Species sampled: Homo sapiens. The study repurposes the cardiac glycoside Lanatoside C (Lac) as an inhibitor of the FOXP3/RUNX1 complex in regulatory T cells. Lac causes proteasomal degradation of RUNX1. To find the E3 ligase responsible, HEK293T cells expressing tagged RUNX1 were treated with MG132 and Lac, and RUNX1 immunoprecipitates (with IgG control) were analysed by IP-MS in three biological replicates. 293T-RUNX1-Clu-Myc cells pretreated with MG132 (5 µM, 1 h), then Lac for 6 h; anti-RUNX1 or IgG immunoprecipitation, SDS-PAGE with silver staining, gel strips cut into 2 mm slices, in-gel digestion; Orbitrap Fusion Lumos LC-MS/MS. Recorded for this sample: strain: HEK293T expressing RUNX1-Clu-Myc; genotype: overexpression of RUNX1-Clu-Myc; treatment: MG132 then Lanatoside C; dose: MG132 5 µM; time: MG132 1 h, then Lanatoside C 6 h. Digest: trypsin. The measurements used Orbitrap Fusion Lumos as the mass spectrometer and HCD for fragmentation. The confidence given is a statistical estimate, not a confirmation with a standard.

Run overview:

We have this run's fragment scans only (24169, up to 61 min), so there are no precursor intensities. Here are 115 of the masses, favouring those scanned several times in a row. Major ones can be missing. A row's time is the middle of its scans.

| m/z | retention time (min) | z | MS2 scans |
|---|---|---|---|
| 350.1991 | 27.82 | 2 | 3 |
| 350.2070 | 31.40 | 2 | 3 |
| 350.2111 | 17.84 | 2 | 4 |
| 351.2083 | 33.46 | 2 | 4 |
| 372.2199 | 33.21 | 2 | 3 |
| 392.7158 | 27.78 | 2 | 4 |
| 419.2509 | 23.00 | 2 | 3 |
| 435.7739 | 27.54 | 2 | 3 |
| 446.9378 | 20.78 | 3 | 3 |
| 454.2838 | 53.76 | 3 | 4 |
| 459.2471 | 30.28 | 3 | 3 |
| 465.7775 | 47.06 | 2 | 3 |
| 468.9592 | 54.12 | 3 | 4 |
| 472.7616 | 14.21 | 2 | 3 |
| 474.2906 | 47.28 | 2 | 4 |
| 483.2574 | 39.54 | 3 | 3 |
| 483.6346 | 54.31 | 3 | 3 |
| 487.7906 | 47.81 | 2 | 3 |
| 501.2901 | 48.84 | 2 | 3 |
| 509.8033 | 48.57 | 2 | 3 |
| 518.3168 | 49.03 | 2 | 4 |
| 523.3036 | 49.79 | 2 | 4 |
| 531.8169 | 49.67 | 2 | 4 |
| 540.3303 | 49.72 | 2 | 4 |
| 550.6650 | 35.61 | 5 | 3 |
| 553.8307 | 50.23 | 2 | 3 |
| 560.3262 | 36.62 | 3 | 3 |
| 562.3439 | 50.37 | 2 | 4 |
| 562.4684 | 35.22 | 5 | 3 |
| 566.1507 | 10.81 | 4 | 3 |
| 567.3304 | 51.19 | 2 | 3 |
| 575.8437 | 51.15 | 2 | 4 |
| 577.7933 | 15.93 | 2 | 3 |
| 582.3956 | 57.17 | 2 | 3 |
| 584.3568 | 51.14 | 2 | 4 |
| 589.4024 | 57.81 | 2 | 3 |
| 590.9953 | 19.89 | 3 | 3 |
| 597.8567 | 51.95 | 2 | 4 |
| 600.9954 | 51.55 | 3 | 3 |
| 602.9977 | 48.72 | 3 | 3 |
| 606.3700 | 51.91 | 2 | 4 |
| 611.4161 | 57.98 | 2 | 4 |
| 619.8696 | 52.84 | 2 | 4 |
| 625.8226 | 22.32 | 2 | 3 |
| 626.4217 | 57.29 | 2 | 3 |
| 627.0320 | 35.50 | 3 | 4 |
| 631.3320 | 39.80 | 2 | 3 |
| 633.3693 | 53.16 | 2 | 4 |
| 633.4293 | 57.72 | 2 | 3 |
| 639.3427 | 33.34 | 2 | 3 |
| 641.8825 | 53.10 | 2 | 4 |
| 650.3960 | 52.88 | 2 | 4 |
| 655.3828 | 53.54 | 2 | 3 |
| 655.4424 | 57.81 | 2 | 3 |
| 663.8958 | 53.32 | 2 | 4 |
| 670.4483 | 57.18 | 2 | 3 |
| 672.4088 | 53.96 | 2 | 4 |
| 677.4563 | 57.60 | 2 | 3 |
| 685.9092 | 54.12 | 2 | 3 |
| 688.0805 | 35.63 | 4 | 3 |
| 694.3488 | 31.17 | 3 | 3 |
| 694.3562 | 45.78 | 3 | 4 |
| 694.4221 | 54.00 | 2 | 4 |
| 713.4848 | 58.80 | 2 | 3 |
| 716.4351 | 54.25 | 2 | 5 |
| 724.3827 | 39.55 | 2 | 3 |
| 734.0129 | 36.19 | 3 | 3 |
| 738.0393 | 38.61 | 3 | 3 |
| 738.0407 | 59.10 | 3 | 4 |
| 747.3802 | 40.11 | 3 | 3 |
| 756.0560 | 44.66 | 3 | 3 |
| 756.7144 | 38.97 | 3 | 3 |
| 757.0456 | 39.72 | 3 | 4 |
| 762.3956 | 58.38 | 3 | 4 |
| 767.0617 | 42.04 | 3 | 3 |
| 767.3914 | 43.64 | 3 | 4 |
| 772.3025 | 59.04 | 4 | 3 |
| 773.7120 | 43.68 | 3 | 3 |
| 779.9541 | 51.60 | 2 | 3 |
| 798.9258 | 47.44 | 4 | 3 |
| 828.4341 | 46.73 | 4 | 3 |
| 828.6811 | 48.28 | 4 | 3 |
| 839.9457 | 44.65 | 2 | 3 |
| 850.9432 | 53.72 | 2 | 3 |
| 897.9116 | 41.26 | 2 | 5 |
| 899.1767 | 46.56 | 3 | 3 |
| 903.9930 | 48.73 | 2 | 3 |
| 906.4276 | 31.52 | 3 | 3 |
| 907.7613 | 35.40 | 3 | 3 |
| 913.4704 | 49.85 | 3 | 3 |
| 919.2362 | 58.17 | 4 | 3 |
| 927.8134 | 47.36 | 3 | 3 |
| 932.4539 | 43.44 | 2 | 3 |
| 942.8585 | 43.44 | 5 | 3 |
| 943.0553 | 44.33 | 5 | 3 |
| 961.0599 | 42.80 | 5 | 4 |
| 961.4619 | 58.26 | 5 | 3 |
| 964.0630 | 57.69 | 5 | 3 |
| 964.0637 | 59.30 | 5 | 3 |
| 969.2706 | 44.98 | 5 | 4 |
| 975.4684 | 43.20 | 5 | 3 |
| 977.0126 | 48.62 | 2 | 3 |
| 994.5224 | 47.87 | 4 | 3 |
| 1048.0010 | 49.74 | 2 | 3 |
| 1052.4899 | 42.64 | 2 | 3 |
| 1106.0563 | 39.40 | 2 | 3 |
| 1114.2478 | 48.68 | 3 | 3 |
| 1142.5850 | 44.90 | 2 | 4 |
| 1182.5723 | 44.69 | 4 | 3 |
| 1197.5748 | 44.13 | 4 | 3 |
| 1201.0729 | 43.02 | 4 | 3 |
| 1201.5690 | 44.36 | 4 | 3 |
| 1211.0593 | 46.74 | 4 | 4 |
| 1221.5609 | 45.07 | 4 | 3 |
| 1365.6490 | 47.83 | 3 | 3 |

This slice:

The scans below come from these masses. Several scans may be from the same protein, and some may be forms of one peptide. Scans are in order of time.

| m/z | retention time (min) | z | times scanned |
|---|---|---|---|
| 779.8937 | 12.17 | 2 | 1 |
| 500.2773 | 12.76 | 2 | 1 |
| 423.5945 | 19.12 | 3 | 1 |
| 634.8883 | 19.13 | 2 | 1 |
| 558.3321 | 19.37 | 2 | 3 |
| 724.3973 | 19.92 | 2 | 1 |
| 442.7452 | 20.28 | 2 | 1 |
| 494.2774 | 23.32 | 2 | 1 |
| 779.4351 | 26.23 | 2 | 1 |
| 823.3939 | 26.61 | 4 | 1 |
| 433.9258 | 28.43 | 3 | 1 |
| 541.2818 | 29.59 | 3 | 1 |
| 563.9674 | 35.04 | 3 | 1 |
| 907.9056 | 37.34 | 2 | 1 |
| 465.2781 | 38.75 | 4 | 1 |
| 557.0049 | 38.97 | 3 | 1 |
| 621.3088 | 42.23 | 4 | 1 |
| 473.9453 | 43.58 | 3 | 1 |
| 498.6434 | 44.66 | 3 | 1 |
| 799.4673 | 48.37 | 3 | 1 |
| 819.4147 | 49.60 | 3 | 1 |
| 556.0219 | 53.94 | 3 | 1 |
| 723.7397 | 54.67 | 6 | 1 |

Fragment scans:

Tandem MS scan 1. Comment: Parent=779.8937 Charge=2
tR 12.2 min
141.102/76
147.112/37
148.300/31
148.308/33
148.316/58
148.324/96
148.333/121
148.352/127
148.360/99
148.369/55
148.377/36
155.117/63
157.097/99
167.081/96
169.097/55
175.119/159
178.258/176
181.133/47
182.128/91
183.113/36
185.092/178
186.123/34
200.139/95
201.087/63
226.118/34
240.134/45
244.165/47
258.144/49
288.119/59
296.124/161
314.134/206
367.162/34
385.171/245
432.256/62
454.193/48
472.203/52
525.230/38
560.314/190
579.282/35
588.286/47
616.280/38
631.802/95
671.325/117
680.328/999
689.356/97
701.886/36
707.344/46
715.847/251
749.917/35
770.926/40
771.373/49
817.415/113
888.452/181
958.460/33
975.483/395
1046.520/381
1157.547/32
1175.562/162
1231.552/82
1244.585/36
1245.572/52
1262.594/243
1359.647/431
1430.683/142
Interpretation: KAPSEASAQEQREK (99%)
Ions assigned: 680.328 is y12^2 | 1359.647 is y12 | 975.483 is y8 | 1046.520 is y9 | 715.847 is y13^2 | 385.171 is int(APSE) | 1262.594 is y11 | 314.134 is int(PSE) | 560.314 is y4 | 888.452 is y7 | 185.092 is int(PS) | 1175.562 is y10 | 296.124 is int(PSE-H2O) | 1430.683 is y13 | 817.415 is y6 | 157.097 is int(PS-CO) | 689.356 is y5 | 167.081 is int(PS-H2O) | 631.802 is y11^2 | 200.139 is b2 | 182.128 is b2-H2O | 141.102 is int(AP-CO) | 201.087 is int(EA) | 432.256 is y3 | 288.119 is int(SEA) | 169.097 is int(AP) | 1245.572 is y11-NH3 | 472.203 is int(PSEAS) | 258.144 is y2-H2O | 771.373 is prec-NH3^2 | 588.286 is y10^2 | 147.112 is y1 | 183.113 is b2-NH3 | 1244.585 is y11-H2O | 579.282 is y10-H2O^2 | 958.460 is y8-NH3 | 1157.547 is y10-H2O

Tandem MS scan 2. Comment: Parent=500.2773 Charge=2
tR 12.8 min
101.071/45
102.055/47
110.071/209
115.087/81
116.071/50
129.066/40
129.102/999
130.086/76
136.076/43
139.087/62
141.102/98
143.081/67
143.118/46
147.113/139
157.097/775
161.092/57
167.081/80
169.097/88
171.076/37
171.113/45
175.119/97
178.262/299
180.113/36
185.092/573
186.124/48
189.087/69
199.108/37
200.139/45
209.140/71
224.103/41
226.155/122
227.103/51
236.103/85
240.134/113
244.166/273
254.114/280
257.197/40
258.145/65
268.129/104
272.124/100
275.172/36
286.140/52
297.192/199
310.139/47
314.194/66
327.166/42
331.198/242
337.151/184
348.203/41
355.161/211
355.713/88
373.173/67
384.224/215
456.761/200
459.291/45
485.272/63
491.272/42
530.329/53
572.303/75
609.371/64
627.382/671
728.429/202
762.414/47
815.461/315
Interpretation: SPSTPAKSPK (99%)
Ions assigned: 129.102 is y1-H2O | 157.097 is a2 | 627.382 is y6 | 185.092 is b2 | 815.461 is y8 | 254.114 is b3-H2O | 244.166 is y2 | 331.198 is y3 | 384.224 is int(PAKS) | 355.161 is b4-H2O | 728.429 is y7 | 456.761 is y9^2 | 297.192 is int(PAK) | 147.113 is y1 | 226.155 is y2-H2O | 268.129 is int(PST-H2O) | 272.124 is b3 | 141.102 is int(PA-CO) | 355.713 is y7-H2O^2 | 169.097 is int(PA) | 167.081 is b2-H2O | 130.086 is y1-NH3 | 189.087 is int(ST) | 373.173 is b4 | 314.194 is y6^2 | 609.371 is y6-H2O | 161.092 is int(ST-CO) | 530.329 is y5 | 286.140 is int(PST) | 171.113 is int(TP-CO) | 459.291 is y4 | 200.139 is int(AK) | 491.272 is prec-H2O^2 | 171.076 is int(ST-H2O) | 199.108 is int(TP)

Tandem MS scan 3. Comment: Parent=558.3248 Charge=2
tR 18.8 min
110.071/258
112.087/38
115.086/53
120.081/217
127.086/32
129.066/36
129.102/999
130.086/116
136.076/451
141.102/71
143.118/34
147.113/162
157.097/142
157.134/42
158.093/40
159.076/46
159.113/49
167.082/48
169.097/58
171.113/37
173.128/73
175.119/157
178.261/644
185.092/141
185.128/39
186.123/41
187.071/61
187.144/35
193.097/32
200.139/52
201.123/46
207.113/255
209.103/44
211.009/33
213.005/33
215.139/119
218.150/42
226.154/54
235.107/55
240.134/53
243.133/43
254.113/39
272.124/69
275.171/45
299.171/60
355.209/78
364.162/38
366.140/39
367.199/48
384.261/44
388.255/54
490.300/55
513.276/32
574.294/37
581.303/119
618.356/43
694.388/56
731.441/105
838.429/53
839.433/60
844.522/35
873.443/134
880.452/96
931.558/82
Interpretation: SPSLLQSGAKK (95%)
Ions assigned: 129.102 is y1-H2O | 147.113 is y1 | 157.097 is a2 | 185.092 is b2 | 130.086 is y1-NH3 | 731.441 is y7 | 931.558 is y9 | 272.124 is b3 | 490.300 is y5 | 167.082 is b2-H2O | 367.199 is b4-H2O | 618.356 is y6 | 254.113 is b3-H2O | 844.522 is y8

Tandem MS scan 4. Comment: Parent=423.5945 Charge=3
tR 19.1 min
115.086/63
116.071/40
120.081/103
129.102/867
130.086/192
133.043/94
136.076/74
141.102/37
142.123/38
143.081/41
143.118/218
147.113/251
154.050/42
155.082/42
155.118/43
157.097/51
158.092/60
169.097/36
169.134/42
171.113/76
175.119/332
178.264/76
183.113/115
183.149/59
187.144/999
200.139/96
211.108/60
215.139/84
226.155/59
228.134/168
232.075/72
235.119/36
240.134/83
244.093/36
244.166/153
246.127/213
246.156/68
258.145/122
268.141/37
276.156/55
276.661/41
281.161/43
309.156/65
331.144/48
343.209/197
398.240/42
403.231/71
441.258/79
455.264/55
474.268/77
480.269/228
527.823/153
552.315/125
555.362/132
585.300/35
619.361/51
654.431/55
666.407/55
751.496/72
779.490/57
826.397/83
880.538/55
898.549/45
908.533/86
Interpretation: TLGVQRPKLEK (99%)
Ions assigned: 187.144 is a2 | 129.102 is y1-H2O | 147.113 is y1 | 130.086 is y1-NH3 | 527.823 is y9^2 | 244.166 is a3 | 258.145 is y2-H2O | 215.139 is b2 | 441.258 is int(GVQR) | 880.538 is b8 | 276.156 is y2 | 898.549 is y7 | 398.240 is int(LGVQ)

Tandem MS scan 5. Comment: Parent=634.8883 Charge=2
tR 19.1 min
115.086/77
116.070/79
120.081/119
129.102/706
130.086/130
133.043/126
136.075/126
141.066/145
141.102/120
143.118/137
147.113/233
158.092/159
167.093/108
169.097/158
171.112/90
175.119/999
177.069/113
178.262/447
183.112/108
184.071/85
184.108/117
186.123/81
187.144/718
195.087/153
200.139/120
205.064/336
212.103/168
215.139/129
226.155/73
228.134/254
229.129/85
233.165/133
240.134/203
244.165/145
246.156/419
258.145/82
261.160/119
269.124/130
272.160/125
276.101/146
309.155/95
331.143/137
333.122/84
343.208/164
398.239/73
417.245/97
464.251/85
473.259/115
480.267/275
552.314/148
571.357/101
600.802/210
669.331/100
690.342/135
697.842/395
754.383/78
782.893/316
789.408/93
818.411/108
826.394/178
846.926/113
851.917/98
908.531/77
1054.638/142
Interpretation: TLGVQRPKLEK (90%)
Ions assigned: 187.144 is a2 | 129.102 is y1-H2O | 147.113 is y1 | 244.165 is a3 | 1054.638 is y9 | 130.086 is y1-NH3 | 215.139 is b2 | 272.160 is b3 | 258.145 is y2-H2O
Probable second peptide in the scan: M[Oxidation]GAGLGHGM[Oxidation]DRVGSEIER/3 at m/z 635.30, with 175.119 is y1 | 205.064 is b2 | 276.101 is b3 | 333.122 is b4 | 417.245 is y3 | 690.342 is y6 | 789.408 is y7

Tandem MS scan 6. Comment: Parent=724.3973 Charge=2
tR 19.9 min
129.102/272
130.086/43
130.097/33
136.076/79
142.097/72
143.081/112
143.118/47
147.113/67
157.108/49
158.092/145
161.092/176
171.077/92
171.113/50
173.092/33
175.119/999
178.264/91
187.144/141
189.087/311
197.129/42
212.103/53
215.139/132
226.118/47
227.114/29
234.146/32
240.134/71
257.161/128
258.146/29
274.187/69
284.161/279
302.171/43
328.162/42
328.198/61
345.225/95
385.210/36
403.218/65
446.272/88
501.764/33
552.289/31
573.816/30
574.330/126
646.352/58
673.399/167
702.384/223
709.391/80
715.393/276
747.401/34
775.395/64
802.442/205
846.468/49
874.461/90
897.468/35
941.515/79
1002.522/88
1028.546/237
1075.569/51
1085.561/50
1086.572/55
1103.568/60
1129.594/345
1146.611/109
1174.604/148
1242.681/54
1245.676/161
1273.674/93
Interpretation: STITSREVQTAVR (99%)
Ions assigned: 175.119 is y1 | 1129.594 is y10-NH3 | 189.087 is b2 | 284.161 is b3-H2O | 715.393 is prec-H2O^2 | 1028.546 is y9-NH3 | 802.442 is y7 | 161.092 is a2 | 673.399 is y6 | 1245.676 is a12 | 1174.604 is b11 | 158.092 is y1-NH3 | 187.144 is int(TI-CO) | 215.139 is int(TI) | 257.161 is y2-NH3 | 574.330 is y5 | 1146.611 is a11 | 345.225 is y3 | 1273.674 is b12 | 171.077 is b2-H2O | 874.461 is b8 | 1002.522 is b9 | 446.272 is y4 | 941.515 is y8-NH3 | 274.187 is y2 | 403.218 is b4 | 775.395 is b7 | 328.198 is y3-NH3 | 1103.568 is b10 | 646.352 is b6 | 1086.572 is b10-H2O iso1 | 1242.681 is y11-NH3 | 1075.569 is a10 | 1085.561 is b10-H2O | 171.113 is int(AV) | 846.468 is a8 | 157.108 is y1-H2O | 143.118 is int(AV-CO) | 302.171 is b3 | 197.129 is int(TI-H2O) | 385.210 is b4-H2O | 747.401 is a7 | 501.764 is b9^2 | 173.092 is int(TA) | 552.289 is b10^2 | 573.816 is y10^2

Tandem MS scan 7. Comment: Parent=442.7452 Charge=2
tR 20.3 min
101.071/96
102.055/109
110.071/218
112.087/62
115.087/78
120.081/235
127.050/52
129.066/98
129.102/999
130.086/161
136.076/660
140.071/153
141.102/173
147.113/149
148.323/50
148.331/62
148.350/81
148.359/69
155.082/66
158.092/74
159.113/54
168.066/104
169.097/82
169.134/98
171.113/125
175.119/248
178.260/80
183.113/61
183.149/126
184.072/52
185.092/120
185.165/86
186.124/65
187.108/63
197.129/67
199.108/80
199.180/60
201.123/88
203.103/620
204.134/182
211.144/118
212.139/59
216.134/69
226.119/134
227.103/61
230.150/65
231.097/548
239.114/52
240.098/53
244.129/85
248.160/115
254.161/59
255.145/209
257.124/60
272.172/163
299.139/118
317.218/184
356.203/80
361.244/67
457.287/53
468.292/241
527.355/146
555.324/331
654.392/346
Interpretation: TEVSPVPR (99%)
Ions assigned: 203.103 is a2 | 231.097 is b2 | 654.392 is y6 | 555.324 is y5 | 175.119 is y1 | 468.292 is y4 | 255.145 is y2-NH3 | 272.172 is y2 | 102.055 is Imm-E | 158.092 is y1-NH3 | 112.087 is Imm-R-NH3 | 254.161 is y2-H2O

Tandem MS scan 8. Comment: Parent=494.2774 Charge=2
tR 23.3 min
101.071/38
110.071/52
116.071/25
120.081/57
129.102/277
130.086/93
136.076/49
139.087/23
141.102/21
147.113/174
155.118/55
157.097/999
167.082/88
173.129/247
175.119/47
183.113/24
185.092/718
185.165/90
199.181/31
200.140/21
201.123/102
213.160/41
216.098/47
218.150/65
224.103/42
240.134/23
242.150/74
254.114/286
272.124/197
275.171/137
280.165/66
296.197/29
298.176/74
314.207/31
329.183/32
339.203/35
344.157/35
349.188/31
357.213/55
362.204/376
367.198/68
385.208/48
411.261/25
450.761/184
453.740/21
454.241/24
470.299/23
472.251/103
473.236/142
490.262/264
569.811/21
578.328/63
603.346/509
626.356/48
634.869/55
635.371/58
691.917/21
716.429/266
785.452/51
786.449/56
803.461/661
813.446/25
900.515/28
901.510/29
Compared with scan 3, this peptide measures about 128.09 Da lighter. Shared peaks include that scan's b2, b3 and y1. Moved by the same mass: that scan's y5 to 362.204 (y4 here), y6 to 490.262 (y5 here), y7 to 603.346 (y6 here), y8 to 716.429 (y7 here), y9 to 803.461 (y8 here).
Interpretation: SPSLLQSGAK (99%)
Ions assigned: 157.097 is a2 | 185.092 is b2 | 803.461 is y8 | 603.346 is y6 | 362.204 is y4 | 254.114 is b3-H2O | 129.102 is y1-H2O | 716.429 is y7 | 490.262 is y5 | 272.124 is b3 | 450.761 is y9^2 | 147.113 is y1 | 473.236 is y5-NH3 | 275.171 is y3 | 472.251 is y5-H2O | 201.123 is y2-NH3 | 130.086 is y1-NH3 | 167.082 is b2-H2O | 242.150 is int(LQ) | 298.176 is int(PSL) | 367.198 is b4-H2O | 280.165 is int(PSL-H2O) | 218.150 is y2 | 357.213 is a4 | 785.452 is y8-H2O | 385.208 is b4 | 626.356 is b6 | 216.098 is int(QS) | 101.071 is Imm-Q | 344.157 is int(QSGA) | 329.183 is int(LQS) | 314.207 is int(SLL) | 296.197 is int(SLL-H2O) | 900.515 is y9 | 411.261 is int(PSLL) | 200.140 is y2-H2O

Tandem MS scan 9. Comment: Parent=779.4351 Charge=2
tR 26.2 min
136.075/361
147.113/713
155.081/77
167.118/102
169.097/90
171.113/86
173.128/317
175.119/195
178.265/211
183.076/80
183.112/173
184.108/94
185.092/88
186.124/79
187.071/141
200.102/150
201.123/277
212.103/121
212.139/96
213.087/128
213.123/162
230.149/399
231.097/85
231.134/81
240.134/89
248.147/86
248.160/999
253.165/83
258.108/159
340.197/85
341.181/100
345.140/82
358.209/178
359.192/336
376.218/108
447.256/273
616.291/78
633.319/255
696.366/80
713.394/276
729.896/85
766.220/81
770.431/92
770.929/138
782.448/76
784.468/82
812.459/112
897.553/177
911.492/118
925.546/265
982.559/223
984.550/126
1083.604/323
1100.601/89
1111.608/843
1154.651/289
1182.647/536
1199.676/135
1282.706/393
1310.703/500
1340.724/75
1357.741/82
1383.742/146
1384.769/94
Interpretation: VTENLRVLGEAQTK (99%)
Ions assigned: 248.160 is y2 | 1111.608 is b10 | 147.113 is y1 | 1182.647 is b11 | 1310.703 is b12 | 230.149 is y2-H2O | 1282.706 is a12 | 359.192 is y3-NH3 | 173.128 is a2 | 1154.651 is a11 | 201.123 is b2 | 713.394 is b6 | 447.256 is y4 | 925.546 is b8 | 633.319 is y6 | 982.559 is b9 | 358.209 is y3-H2O | 897.553 is a8 | 183.112 is b2-H2O | 258.108 is int(GEA) | 200.102 is int(AQ) | 187.071 is int(GE) | 770.929 is prec-H2O^2 iso1 | 213.087 is int(TE-H2O) | 984.550 is y9-NH3 | 812.459 is b7 | 376.218 is y3 | 770.431 is prec-H2O^2 | 171.113 is int(LG) | 231.097 is int(TE) | 729.896 is y13^2 | 784.468 is a7 | 1357.741 is y12 | 345.140 is int(TEN) | 231.134 is y2-NH3 | 696.366 is b6-NH3 | 616.291 is y6-NH3 | 1340.724 is y12-NH3

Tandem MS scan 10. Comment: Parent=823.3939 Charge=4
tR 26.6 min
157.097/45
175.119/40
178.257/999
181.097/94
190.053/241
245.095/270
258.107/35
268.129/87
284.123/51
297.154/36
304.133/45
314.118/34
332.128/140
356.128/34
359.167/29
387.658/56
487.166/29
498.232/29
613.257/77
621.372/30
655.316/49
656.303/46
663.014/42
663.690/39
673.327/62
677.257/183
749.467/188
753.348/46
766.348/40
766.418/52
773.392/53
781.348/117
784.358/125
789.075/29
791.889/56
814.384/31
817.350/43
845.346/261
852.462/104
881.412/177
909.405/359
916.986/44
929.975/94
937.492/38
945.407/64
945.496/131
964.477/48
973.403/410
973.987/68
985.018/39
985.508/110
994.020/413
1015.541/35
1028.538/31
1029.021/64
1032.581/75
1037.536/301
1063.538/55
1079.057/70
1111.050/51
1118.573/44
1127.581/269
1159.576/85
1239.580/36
Interpretation: [Acetyl]-M[Oxidation]ESRDPAQPM[Oxidation]SPGEATQSGARPADRYGLLK (90%)
Ions assigned: 994.020 is y19^2 | 973.403 is b8 | 909.405 is b8-CH4SO | 1037.536 is y20^2 | 245.095 is int(PM[Oxidation]) | 1127.581 is y22-CH4SO^2 | 845.346 is b7 | 190.053 is b1 | 749.467 is y6 | 677.257 is b5 | 332.128 is int(PM[Oxidation]S) | 945.496 is y18^2 | 781.348 is b7-CH4SO | 985.508 is y19-NH3^2 | 852.462 is y16^2 | 1159.576 is y22^2 | 613.257 is b5-CH4SO | 1032.581 is y9 | 1079.057 is y21-CH4SO^2 | 945.407 is a8 | 1029.021 is y20-NH3^2 | 387.658 is b6^2 | 773.392 is y22^3 | 766.418 is y14^2 | 284.123 is int(DPA) | 1111.050 is y21^2 | 916.986 is y17^2 | 817.350 is a7 | 663.014 is y19^3 | 985.018 is y19-H2O^2 | 297.154 is int(PAQ) | 258.107 is int(GEA) | 314.118 is int(PM[Oxidation]S-H2O) | 1028.538 is y20-H2O^2 | 359.167 is int(SRD) | 498.232 is b4-CH4SO

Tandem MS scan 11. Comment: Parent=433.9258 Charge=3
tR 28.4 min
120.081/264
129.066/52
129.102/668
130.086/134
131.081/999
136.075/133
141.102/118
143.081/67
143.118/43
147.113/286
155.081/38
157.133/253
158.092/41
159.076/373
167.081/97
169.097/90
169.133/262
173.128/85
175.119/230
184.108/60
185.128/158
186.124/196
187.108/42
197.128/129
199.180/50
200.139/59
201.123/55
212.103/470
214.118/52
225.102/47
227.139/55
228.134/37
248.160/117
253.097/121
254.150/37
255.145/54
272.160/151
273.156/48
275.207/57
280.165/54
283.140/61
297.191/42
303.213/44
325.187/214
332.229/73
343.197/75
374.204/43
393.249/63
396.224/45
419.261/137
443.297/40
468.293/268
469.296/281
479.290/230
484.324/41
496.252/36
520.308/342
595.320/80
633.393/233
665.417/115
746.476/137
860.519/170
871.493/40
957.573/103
Interpretation: SALAPNLLTSGKK (99%)
Ions assigned: 131.081 is a2 | 129.102 is y1-H2O | 212.103 is int(PN) | 159.076 is b2 | 520.308 is y5 | 147.113 is y1 | 157.133 is int(AL-CO) | 633.393 is y6 | 479.290 is y9^2 | 325.187 is b4-H2O | 186.124 is int(GK) | 860.519 is y8 | 185.128 is int(AL) | 272.160 is b3 | 419.261 is y4 | 746.476 is y7 | 130.086 is y1-NH3 | 141.102 is int(AP-CO) | 957.573 is y9 | 169.097 is int(AP) | 343.197 is b4 | 332.229 is y3 | 283.140 is int(APN) | 184.108 is int(PN-CO) | 200.139 is int(NL-CO) | 275.207 is y2 | 255.145 is int(SGK-H2O) | 273.156 is int(SGK) | 396.224 is int(LAPN) | 374.204 is int(TSGK) | 228.134 is int(NL) | 254.150 is b3-H2O

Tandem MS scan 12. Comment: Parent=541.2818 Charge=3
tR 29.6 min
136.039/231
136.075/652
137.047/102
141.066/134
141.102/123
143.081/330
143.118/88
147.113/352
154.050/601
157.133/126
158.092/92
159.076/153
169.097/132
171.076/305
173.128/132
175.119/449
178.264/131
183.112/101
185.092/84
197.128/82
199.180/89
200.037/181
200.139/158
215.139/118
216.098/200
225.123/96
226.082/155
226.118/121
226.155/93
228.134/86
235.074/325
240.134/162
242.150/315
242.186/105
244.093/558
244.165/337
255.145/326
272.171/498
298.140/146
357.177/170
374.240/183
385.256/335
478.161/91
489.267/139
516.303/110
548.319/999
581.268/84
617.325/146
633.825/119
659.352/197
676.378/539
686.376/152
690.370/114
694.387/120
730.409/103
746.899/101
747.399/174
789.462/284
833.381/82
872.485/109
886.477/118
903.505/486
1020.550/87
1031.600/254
Interpretation: SM[Oxidation]NEIKNLQYLPR (99%)
Ions assigned: 548.319 is y4 | 136.075 is Imm-Y | 244.093 is int(NE) | 676.378 is y5 | 272.171 is y2 | 903.505 is y7 | 175.119 is y1 | 385.256 is y3 | 255.145 is y2-NH3 | 235.074 is b2 | 242.150 is int(LQ) | 171.076 is b2-CH4SO | 789.462 is y6 | 1031.600 is y8 | 216.098 is int(NE-CO) | 659.352 is y5-NH3 | 357.177 is int(NEI) | 200.139 is int(NL-CO) | 226.082 is int(NE-H2O) | 694.387 is y11^2 | 886.477 is y7-NH3 | 516.303 is y8^2 | 242.186 is int(IK) | 158.092 is y1-NH3 | 478.161 is b4 | 228.134 is int(NL) | 833.381 is b7

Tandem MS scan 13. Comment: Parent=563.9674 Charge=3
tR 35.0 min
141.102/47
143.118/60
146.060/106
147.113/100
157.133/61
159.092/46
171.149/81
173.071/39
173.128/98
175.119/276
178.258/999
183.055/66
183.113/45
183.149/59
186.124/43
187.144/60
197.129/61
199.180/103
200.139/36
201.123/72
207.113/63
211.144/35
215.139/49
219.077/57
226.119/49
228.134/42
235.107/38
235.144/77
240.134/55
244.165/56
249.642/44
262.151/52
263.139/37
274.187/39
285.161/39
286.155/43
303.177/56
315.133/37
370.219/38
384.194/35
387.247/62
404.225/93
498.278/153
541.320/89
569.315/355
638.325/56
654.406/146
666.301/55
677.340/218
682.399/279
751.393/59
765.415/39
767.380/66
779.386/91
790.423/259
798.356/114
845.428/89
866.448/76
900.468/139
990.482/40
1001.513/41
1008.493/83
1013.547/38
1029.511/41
Interpretation: RVNQAIW[Dioxidation]LLC[Carbamidomethyl]TGAR (90%)
Ions assigned: 569.315 is b5 | 682.399 is b6 | 175.119 is y1 | 790.423 is y7 | 677.340 is y6 | 498.278 is b4 | 654.406 is a6 | 900.468 is b7 | 404.225 is y4 | 541.320 is a5 | 1008.493 is y8 | 303.177 is y3 | 159.092 is Imm-W | 249.642 is b4^2 | 990.482 is y8-H2O | 285.161 is b5^2 | 1013.547 is b8 | 370.219 is b3

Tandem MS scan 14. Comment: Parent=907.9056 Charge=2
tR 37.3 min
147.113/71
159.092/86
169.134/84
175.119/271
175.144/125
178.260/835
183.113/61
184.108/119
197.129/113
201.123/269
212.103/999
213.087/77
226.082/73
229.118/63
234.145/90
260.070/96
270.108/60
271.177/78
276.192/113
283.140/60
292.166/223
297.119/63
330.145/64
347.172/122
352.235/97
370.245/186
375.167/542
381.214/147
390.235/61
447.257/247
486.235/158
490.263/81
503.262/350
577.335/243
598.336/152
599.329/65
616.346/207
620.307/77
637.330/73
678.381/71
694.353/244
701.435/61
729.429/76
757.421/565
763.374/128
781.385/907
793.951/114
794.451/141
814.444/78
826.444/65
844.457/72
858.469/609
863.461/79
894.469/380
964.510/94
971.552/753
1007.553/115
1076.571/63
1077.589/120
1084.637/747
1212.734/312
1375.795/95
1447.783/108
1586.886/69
Interpretation: none found

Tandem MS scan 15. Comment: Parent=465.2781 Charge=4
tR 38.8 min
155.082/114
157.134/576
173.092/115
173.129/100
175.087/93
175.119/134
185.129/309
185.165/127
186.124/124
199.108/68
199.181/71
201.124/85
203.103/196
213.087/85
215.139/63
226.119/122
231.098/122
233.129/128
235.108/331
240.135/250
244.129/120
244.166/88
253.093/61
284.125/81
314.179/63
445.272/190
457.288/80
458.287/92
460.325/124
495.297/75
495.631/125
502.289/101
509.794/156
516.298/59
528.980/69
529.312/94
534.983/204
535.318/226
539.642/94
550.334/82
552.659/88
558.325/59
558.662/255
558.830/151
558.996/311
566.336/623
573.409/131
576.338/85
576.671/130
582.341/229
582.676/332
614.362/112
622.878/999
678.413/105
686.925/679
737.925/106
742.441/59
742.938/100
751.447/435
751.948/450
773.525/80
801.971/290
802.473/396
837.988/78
Interpretation: LAATEKLLEYLRGRPK (99%)
Ions assigned: 622.878 is y10^2 | 686.925 is y11^2 | 566.336 is y9^2 | 157.134 is a2 | 751.948 is y12^2 iso1 | 751.447 is y12^2 | 802.473 is y13^2 iso1 | 582.676 is y15^3 iso1 | 558.996 is y14^3 iso1 | 185.129 is b2 | 801.971 is y13^2 | 558.662 is y14^3 | 582.341 is y15^3 | 535.318 is y13^3 iso1 | 534.983 is y13^3 | 203.103 is int(TE-CO) | 445.272 is y7^2 | 509.794 is y8^2 | 226.119 is int(AAT-H2O) | 231.098 is int(TE) | 244.129 is int(AAT) | 173.092 is int(AT) | 155.082 is int(AT-H2O) | 678.413 is y11-NH3^2 | 742.938 is y12-NH3^2 | 458.287 is y11^3 | 244.166 is y2 | 213.087 is int(TE-H2O) | 457.288 is y4 | 742.441 is y12-H2O^2

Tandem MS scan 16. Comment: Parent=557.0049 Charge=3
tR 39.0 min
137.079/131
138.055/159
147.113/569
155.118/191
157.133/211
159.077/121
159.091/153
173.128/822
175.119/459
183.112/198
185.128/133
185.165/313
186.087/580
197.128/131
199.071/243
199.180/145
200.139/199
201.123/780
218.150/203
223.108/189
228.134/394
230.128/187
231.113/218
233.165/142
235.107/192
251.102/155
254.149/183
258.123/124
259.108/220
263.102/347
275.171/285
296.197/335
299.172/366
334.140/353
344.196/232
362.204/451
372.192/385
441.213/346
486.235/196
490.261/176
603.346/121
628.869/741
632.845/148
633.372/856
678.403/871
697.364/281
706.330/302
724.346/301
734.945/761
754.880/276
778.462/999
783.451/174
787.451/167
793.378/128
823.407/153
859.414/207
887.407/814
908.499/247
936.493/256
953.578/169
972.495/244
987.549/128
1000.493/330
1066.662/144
Compared with scan 8, the neutral mass is about 681.45 Da heavier. Recurring here: that scan's y1, y2, y3, y4, y5 and y6. Shifted by that mass: that scan's b3 to 953.578 (b9 here), b4 to 1066.662 (b10 here).
Interpretation: LSLVIRSPSLLQSGAK (99%)
Ions assigned: 778.462 is y15^2 | 678.403 is y13^2 | 173.128 is a2 | 201.123 is b2 | 734.945 is y14^2 | 628.869 is y12^2 | 147.113 is y1 | 362.204 is y4 | 296.197 is b3-H2O | 275.171 is y3 | 344.196 is y4-H2O | 218.150 is y2 | 200.139 is y2-H2O | 183.112 is b2-H2O | 490.261 is y5 | 953.578 is b9 | 1066.662 is b10 | 987.549 is y10 | 603.346 is y6

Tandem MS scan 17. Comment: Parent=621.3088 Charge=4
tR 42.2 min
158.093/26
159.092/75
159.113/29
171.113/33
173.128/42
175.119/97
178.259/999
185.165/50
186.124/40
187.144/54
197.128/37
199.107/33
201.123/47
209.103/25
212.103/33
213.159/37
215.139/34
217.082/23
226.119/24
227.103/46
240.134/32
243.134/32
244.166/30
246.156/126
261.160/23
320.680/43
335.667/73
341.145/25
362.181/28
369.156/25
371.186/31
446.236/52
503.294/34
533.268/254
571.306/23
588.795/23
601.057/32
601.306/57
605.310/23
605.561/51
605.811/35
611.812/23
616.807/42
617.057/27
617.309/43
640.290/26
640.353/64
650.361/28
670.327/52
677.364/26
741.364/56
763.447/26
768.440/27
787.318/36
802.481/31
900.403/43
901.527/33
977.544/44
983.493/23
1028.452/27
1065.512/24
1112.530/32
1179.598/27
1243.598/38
Interpretation: [Gln->pyro-Glu]-QAWDRM[Oxidation]LQTLKELEAHSAEAR (99%)
Ions assigned: 533.268 is y5 | 246.156 is y2 | 175.119 is y1 | 159.092 is Imm-W | 335.667 is y6^2 | 741.364 is y7 | 670.327 is y6 | 446.236 is y4 | 605.561 is prec-CH4SO^4 iso1 | 617.309 is prec-NH3^4 iso1 | 900.403 is b7 | 616.807 is prec-H2O^4 | 787.318 is b6 | 605.811 is prec-CH4SO^4 iso2 | 1112.530 is y10 | 371.186 is y7^2 | 362.181 is y7-H2O^2 | 617.057 is prec-NH3^4 | 1028.452 is b8 | 677.364 is y12^2 | 158.093 is y1-NH3 | 640.290 is b5 | 369.156 is b3 | 1065.512 is b9-CH4SO | 605.310 is prec-CH4SO^4 | 983.493 is y9 | 611.812 is y11-H2O^2

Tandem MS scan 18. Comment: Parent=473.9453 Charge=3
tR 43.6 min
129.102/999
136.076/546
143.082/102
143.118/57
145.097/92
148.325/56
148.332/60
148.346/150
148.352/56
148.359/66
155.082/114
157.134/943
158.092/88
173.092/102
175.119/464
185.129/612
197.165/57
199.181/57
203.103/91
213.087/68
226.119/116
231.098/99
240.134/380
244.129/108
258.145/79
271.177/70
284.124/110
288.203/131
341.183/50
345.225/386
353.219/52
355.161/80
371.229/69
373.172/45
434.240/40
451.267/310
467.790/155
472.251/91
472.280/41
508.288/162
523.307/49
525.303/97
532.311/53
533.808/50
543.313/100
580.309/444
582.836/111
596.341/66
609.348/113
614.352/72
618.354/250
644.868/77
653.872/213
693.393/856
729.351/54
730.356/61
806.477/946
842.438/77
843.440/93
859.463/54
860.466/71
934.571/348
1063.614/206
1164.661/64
Relative to scan 15, the neutral mass is about 438.27 Da lighter. The peaks in common include scan 15's b2. Moved by the same mass, divided by the ion's charge: scan 15's y11^2 to 467.790 (y7^2 here), y12^2 to 532.311 (y8^2 here), y13^2 to 582.836 (y9^2 here).
Interpretation: LAATEKLLEYLR (99%)
Ions assigned: 806.477 is y6 | 157.134 is a2 | 693.393 is y5 | 185.129 is b2 | 136.076 is Imm-Y | 175.119 is y1 | 580.309 is y4 | 240.134 is int(EK-H2O) | 934.571 is y7 | 451.267 is y3 | 618.354 is y10^2 | 653.872 is y11^2 | 1063.614 is y8 | 467.790 is y7^2 | 288.203 is y2 | 226.119 is int(AAT-H2O) | 155.082 is int(AT-H2O) | 609.348 is y10-H2O^2 | 582.836 is y9^2 | 244.129 is int(AAT) | 143.082 is int(AA) | 173.092 is int(AT) | 231.098 is int(TE) | 145.097 is int(AT-CO) | 203.103 is int(TE-CO) | 158.092 is y1-NH3 | 258.145 is int(EK) | 644.868 is y11-H2O^2 | 614.352 is b6 | 271.177 is y2-NH3 | 371.229 is int(EKL) | 213.087 is int(TE-H2O) | 596.341 is b6-H2O | 1164.661 is y9 | 532.311 is y8^2 | 353.219 is int(EKL-H2O) | 523.307 is y8-H2O^2 | 373.172 is int(AATE) | 472.280 is int(TEKL) | 434.240 is y3-NH3
Probable second peptide in the scan: SRLDQELKLIGEYGLR/4 at m/z 473.27, with 345.225 is y3 | 472.251 is b4 | 508.288 is y4 | 729.351 is b6 | 842.438 is b7

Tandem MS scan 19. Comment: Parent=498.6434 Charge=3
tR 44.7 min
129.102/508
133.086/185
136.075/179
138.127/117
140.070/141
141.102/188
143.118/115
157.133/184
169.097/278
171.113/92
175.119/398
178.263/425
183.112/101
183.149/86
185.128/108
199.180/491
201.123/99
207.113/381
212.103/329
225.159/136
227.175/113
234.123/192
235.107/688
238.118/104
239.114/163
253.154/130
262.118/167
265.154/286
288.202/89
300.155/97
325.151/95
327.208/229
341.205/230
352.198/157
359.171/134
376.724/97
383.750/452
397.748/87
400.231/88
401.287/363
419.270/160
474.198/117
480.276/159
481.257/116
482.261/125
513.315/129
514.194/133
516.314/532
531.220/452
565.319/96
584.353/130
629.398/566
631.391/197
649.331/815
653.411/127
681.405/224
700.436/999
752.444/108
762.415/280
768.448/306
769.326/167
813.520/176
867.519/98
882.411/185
Interpretation: DRKLPAIALDLLR (99%)
Ions assigned: 700.436 is y6 | 629.398 is y5 | 516.314 is y4 | 175.119 is y1 | 401.287 is y3 | 341.205 is b6^2 | 681.405 is b6 | 813.520 is y7 | 513.315 is b4 | 653.411 is a6 | 300.155 is int(ALD) | 288.202 is y2 | 400.231 is b3 | 397.748 is b7^2

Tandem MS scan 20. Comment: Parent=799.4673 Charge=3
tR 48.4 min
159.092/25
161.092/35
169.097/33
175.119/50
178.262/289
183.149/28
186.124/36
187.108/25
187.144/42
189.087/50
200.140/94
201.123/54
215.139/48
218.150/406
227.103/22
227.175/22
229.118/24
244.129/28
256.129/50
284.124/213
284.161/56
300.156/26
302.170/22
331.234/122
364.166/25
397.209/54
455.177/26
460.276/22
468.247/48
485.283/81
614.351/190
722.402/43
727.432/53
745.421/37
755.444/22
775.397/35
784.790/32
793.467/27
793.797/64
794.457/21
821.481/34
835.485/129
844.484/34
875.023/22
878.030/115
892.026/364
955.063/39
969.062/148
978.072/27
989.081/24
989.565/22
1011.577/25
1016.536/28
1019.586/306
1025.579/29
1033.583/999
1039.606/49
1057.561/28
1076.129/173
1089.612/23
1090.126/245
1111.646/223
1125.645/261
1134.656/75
Interpretation: STITSREIQTAVRLLLPGELAK (90%)
Ions assigned: 1033.583 is b19^2 | 218.150 is y2 | 892.026 is b16^2 | 1125.645 is b21^2 | 1090.126 is b20^2 | 284.124 is int(PGE) | 614.351 is y6 | 969.062 is b18^2 | 835.485 is b15^2 | 331.234 is y3 | 200.140 is y2-H2O | 793.797 is prec-NH3^3 | 284.161 is b3-H2O | 397.209 is int(LPGE) | 201.123 is y2-NH3 | 727.432 is y7 | 189.087 is b2 | 1039.606 is y19-NH3^2 | 215.139 is int(TI) | 468.247 is int(PGELA) | 722.402 is b13^2 | 187.144 is int(TI-CO) | 775.397 is b7 | 161.092 is a2 | 1016.536 is b9 | 793.467 is prec-H2O^3 | 300.156 is int(GEL) | 989.081 is y18-NH3^2 | 302.170 is b3 | 460.276 is y4 | 227.175 is int(LL)

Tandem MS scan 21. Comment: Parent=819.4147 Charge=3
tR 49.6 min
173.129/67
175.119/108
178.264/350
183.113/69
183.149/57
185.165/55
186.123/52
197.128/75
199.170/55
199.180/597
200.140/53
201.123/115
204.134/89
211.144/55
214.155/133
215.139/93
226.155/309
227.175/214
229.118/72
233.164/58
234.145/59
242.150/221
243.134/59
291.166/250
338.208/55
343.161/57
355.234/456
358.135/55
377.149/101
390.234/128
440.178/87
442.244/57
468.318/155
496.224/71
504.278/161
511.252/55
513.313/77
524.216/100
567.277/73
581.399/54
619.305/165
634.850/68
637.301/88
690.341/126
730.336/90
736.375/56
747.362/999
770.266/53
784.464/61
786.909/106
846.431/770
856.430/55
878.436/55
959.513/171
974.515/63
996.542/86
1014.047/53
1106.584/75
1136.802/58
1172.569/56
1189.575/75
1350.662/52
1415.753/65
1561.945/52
Interpretation: no reliable match

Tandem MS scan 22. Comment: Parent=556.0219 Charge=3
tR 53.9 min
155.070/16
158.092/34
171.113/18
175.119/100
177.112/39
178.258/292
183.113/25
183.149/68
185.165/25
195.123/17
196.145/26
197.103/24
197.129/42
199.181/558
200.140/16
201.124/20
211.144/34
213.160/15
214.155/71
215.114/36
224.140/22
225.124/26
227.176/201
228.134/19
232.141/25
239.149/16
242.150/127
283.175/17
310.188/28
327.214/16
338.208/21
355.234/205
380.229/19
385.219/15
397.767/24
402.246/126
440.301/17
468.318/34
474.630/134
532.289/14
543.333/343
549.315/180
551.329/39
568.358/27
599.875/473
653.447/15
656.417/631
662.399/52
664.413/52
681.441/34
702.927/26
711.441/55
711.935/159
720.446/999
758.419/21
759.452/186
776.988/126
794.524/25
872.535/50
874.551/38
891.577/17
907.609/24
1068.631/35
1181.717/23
Interpretation: LLQLLGRLPLFGLGR (99%)
Ions assigned: 720.446 is y13^2 | 656.417 is y12^2 | 199.181 is a2 | 599.875 is y11^2 | 543.333 is y10^2 | 355.234 is b3 | 227.176 is b2 | 759.452 is y7 | 549.315 is y5 | 711.935 is y13-NH3^2 | 242.150 is int(LQ) | 402.246 is y4 | 776.988 is y14^2 | 175.119 is y1 | 214.155 is int(LQ-CO) | 183.149 is int(LP-CO) | 662.399 is y6 | 872.535 is y8 | 215.114 is y2-NH3 | 1068.631 is y10-NH3 | 211.144 is int(LP) | 158.092 is y1-NH3 | 468.318 is b4 | 794.524 is b7 | 232.141 is y2 | 397.767 is b7^2 | 907.609 is b8 | 1181.717 is y11-NH3 | 338.208 is b3-NH3 | 380.229 is y7^2 | 228.134 is int(GLG) | 171.113 is int(LG) | 440.301 is int(LLGR) | 327.214 is y3-H2O | 385.219 is y4-NH3 | 532.289 is y5-NH3

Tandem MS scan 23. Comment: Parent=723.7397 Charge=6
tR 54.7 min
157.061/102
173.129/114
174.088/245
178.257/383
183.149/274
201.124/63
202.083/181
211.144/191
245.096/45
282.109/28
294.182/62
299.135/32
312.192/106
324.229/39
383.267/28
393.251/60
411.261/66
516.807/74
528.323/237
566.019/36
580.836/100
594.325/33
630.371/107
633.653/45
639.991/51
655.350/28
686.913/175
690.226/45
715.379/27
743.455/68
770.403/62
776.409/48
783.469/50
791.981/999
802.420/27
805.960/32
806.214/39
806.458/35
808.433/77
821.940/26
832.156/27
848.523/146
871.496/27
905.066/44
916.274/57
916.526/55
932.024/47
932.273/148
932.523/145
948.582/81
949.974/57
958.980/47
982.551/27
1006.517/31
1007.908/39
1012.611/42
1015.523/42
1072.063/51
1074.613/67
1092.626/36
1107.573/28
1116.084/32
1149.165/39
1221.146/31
Interpretation: NSPLTVPM[Oxidation]FLSLFSRHPVLC[Carbamidomethyl]QSLLPILVQHITGPVRPR with an M+1 precursor (85%)
Ions assigned: 791.981 is y14^2 | 183.149 is int(PL-CO) | 174.088 is a2 | 528.323 is y14^3 | 211.144 is int(PL) | 202.083 is b2 | 686.913 is y12^2 | 848.523 is y15^2 | 173.129 is int(TV-CO) | 630.371 is y11^2 | 312.192 is int(PLT) | 580.836 is y10^2 | 948.582 is y17^2 | 516.807 is y9^2 | 743.455 is y13^2 | 411.261 is int(PLTV) | 201.124 is int(TV) | 294.182 is int(PLT-H2O) | 783.469 is y14-NH3^2 | 245.096 is int(PM[Oxidation]) | 905.066 is y16^2 | 1012.611 is y18^2 | 1149.165 is y20^2 | 324.229 is int(LLP) | 566.019 is y15^3 | 1092.626 is y19^2 | 594.325 is b6-H2O | 299.135 is b3 | 655.350 is int(PLTVPM[Oxidation]) | 282.109 is b3-NH3

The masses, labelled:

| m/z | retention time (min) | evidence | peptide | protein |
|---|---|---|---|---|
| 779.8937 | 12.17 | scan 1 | KAPSEASAQEQREK | MRM3 |
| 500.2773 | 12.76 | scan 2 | SPSTPAKSPK | MYBBP1A |
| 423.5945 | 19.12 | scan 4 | TLGVQRPKLEK | MYBBP1A |
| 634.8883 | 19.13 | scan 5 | TLGVQRPKLEK | MYBBP1A |
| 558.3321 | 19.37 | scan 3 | SPSLLQSGAKK | MYBBP1A |
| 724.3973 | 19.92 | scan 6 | STITSREVQTAVR | H2BC26 |
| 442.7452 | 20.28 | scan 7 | TEVSPVPR | RRP8 |
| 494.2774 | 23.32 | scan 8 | SPSLLQSGAK | MYBBP1A |
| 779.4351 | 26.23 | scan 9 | VTENLRVLGEAQTK | MYBBP1A |
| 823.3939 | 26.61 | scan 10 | [Acetyl]-M[Oxidation]ESRDPAQPM[Oxidation]SPGEATQSGARPADRYGLLK | MYBBP1A |
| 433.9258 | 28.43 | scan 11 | SALAPNLLTSGKK | POLR1G |
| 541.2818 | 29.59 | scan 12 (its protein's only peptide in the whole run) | SM[Oxidation]NEIKNLQYLPR | RSBN1 (rests on one peptide) |
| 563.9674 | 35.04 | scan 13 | RVNQAIW[Dioxidation]LLC[Carbamidomethyl]TGAR | RPS5 |
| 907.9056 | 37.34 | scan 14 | no label | - |
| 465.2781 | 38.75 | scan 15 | LAATEKLLEYLRGRPK | MYBBP1A |
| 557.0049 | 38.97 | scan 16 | LSLVIRSPSLLQSGAK | MYBBP1A |
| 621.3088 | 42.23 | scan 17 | [Gln->pyro-Glu]-QAWDRM[Oxidation]LQTLKELEAHSAEAR | MYBBP1A |
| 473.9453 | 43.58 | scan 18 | LAATEKLLEYLR | MYBBP1A |
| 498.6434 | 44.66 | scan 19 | DRKLPAIALDLLR | MYBBP1A |
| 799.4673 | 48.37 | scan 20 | STITSREIQTAVRLLLPGELAK | - |
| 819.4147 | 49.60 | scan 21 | no label | - |
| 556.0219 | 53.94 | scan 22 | LLQLLGRLPLFGLGR | MRPS34 |
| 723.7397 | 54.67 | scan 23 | NSPLTVPM[Oxidation]FLSLFSRHPVLC[Carbamidomethyl]QSLLPILVQHITGPVRPR with an M+1 precursor | MYBBP1A |

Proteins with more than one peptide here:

- Scans 2, 3, 4, 5, 8, 9, 10, 15, 16, 17, 18, 19 and 23: 12 peptides of Myb-binding protein 1A (MYBBP1A, Q9BQG0). These scans cover residues 1-30, 51-66, 261-273, 571-591, 990-1027, 1063-1076, 1141-1151, 1241-1250 and 1302-1318 of its 1328 residues.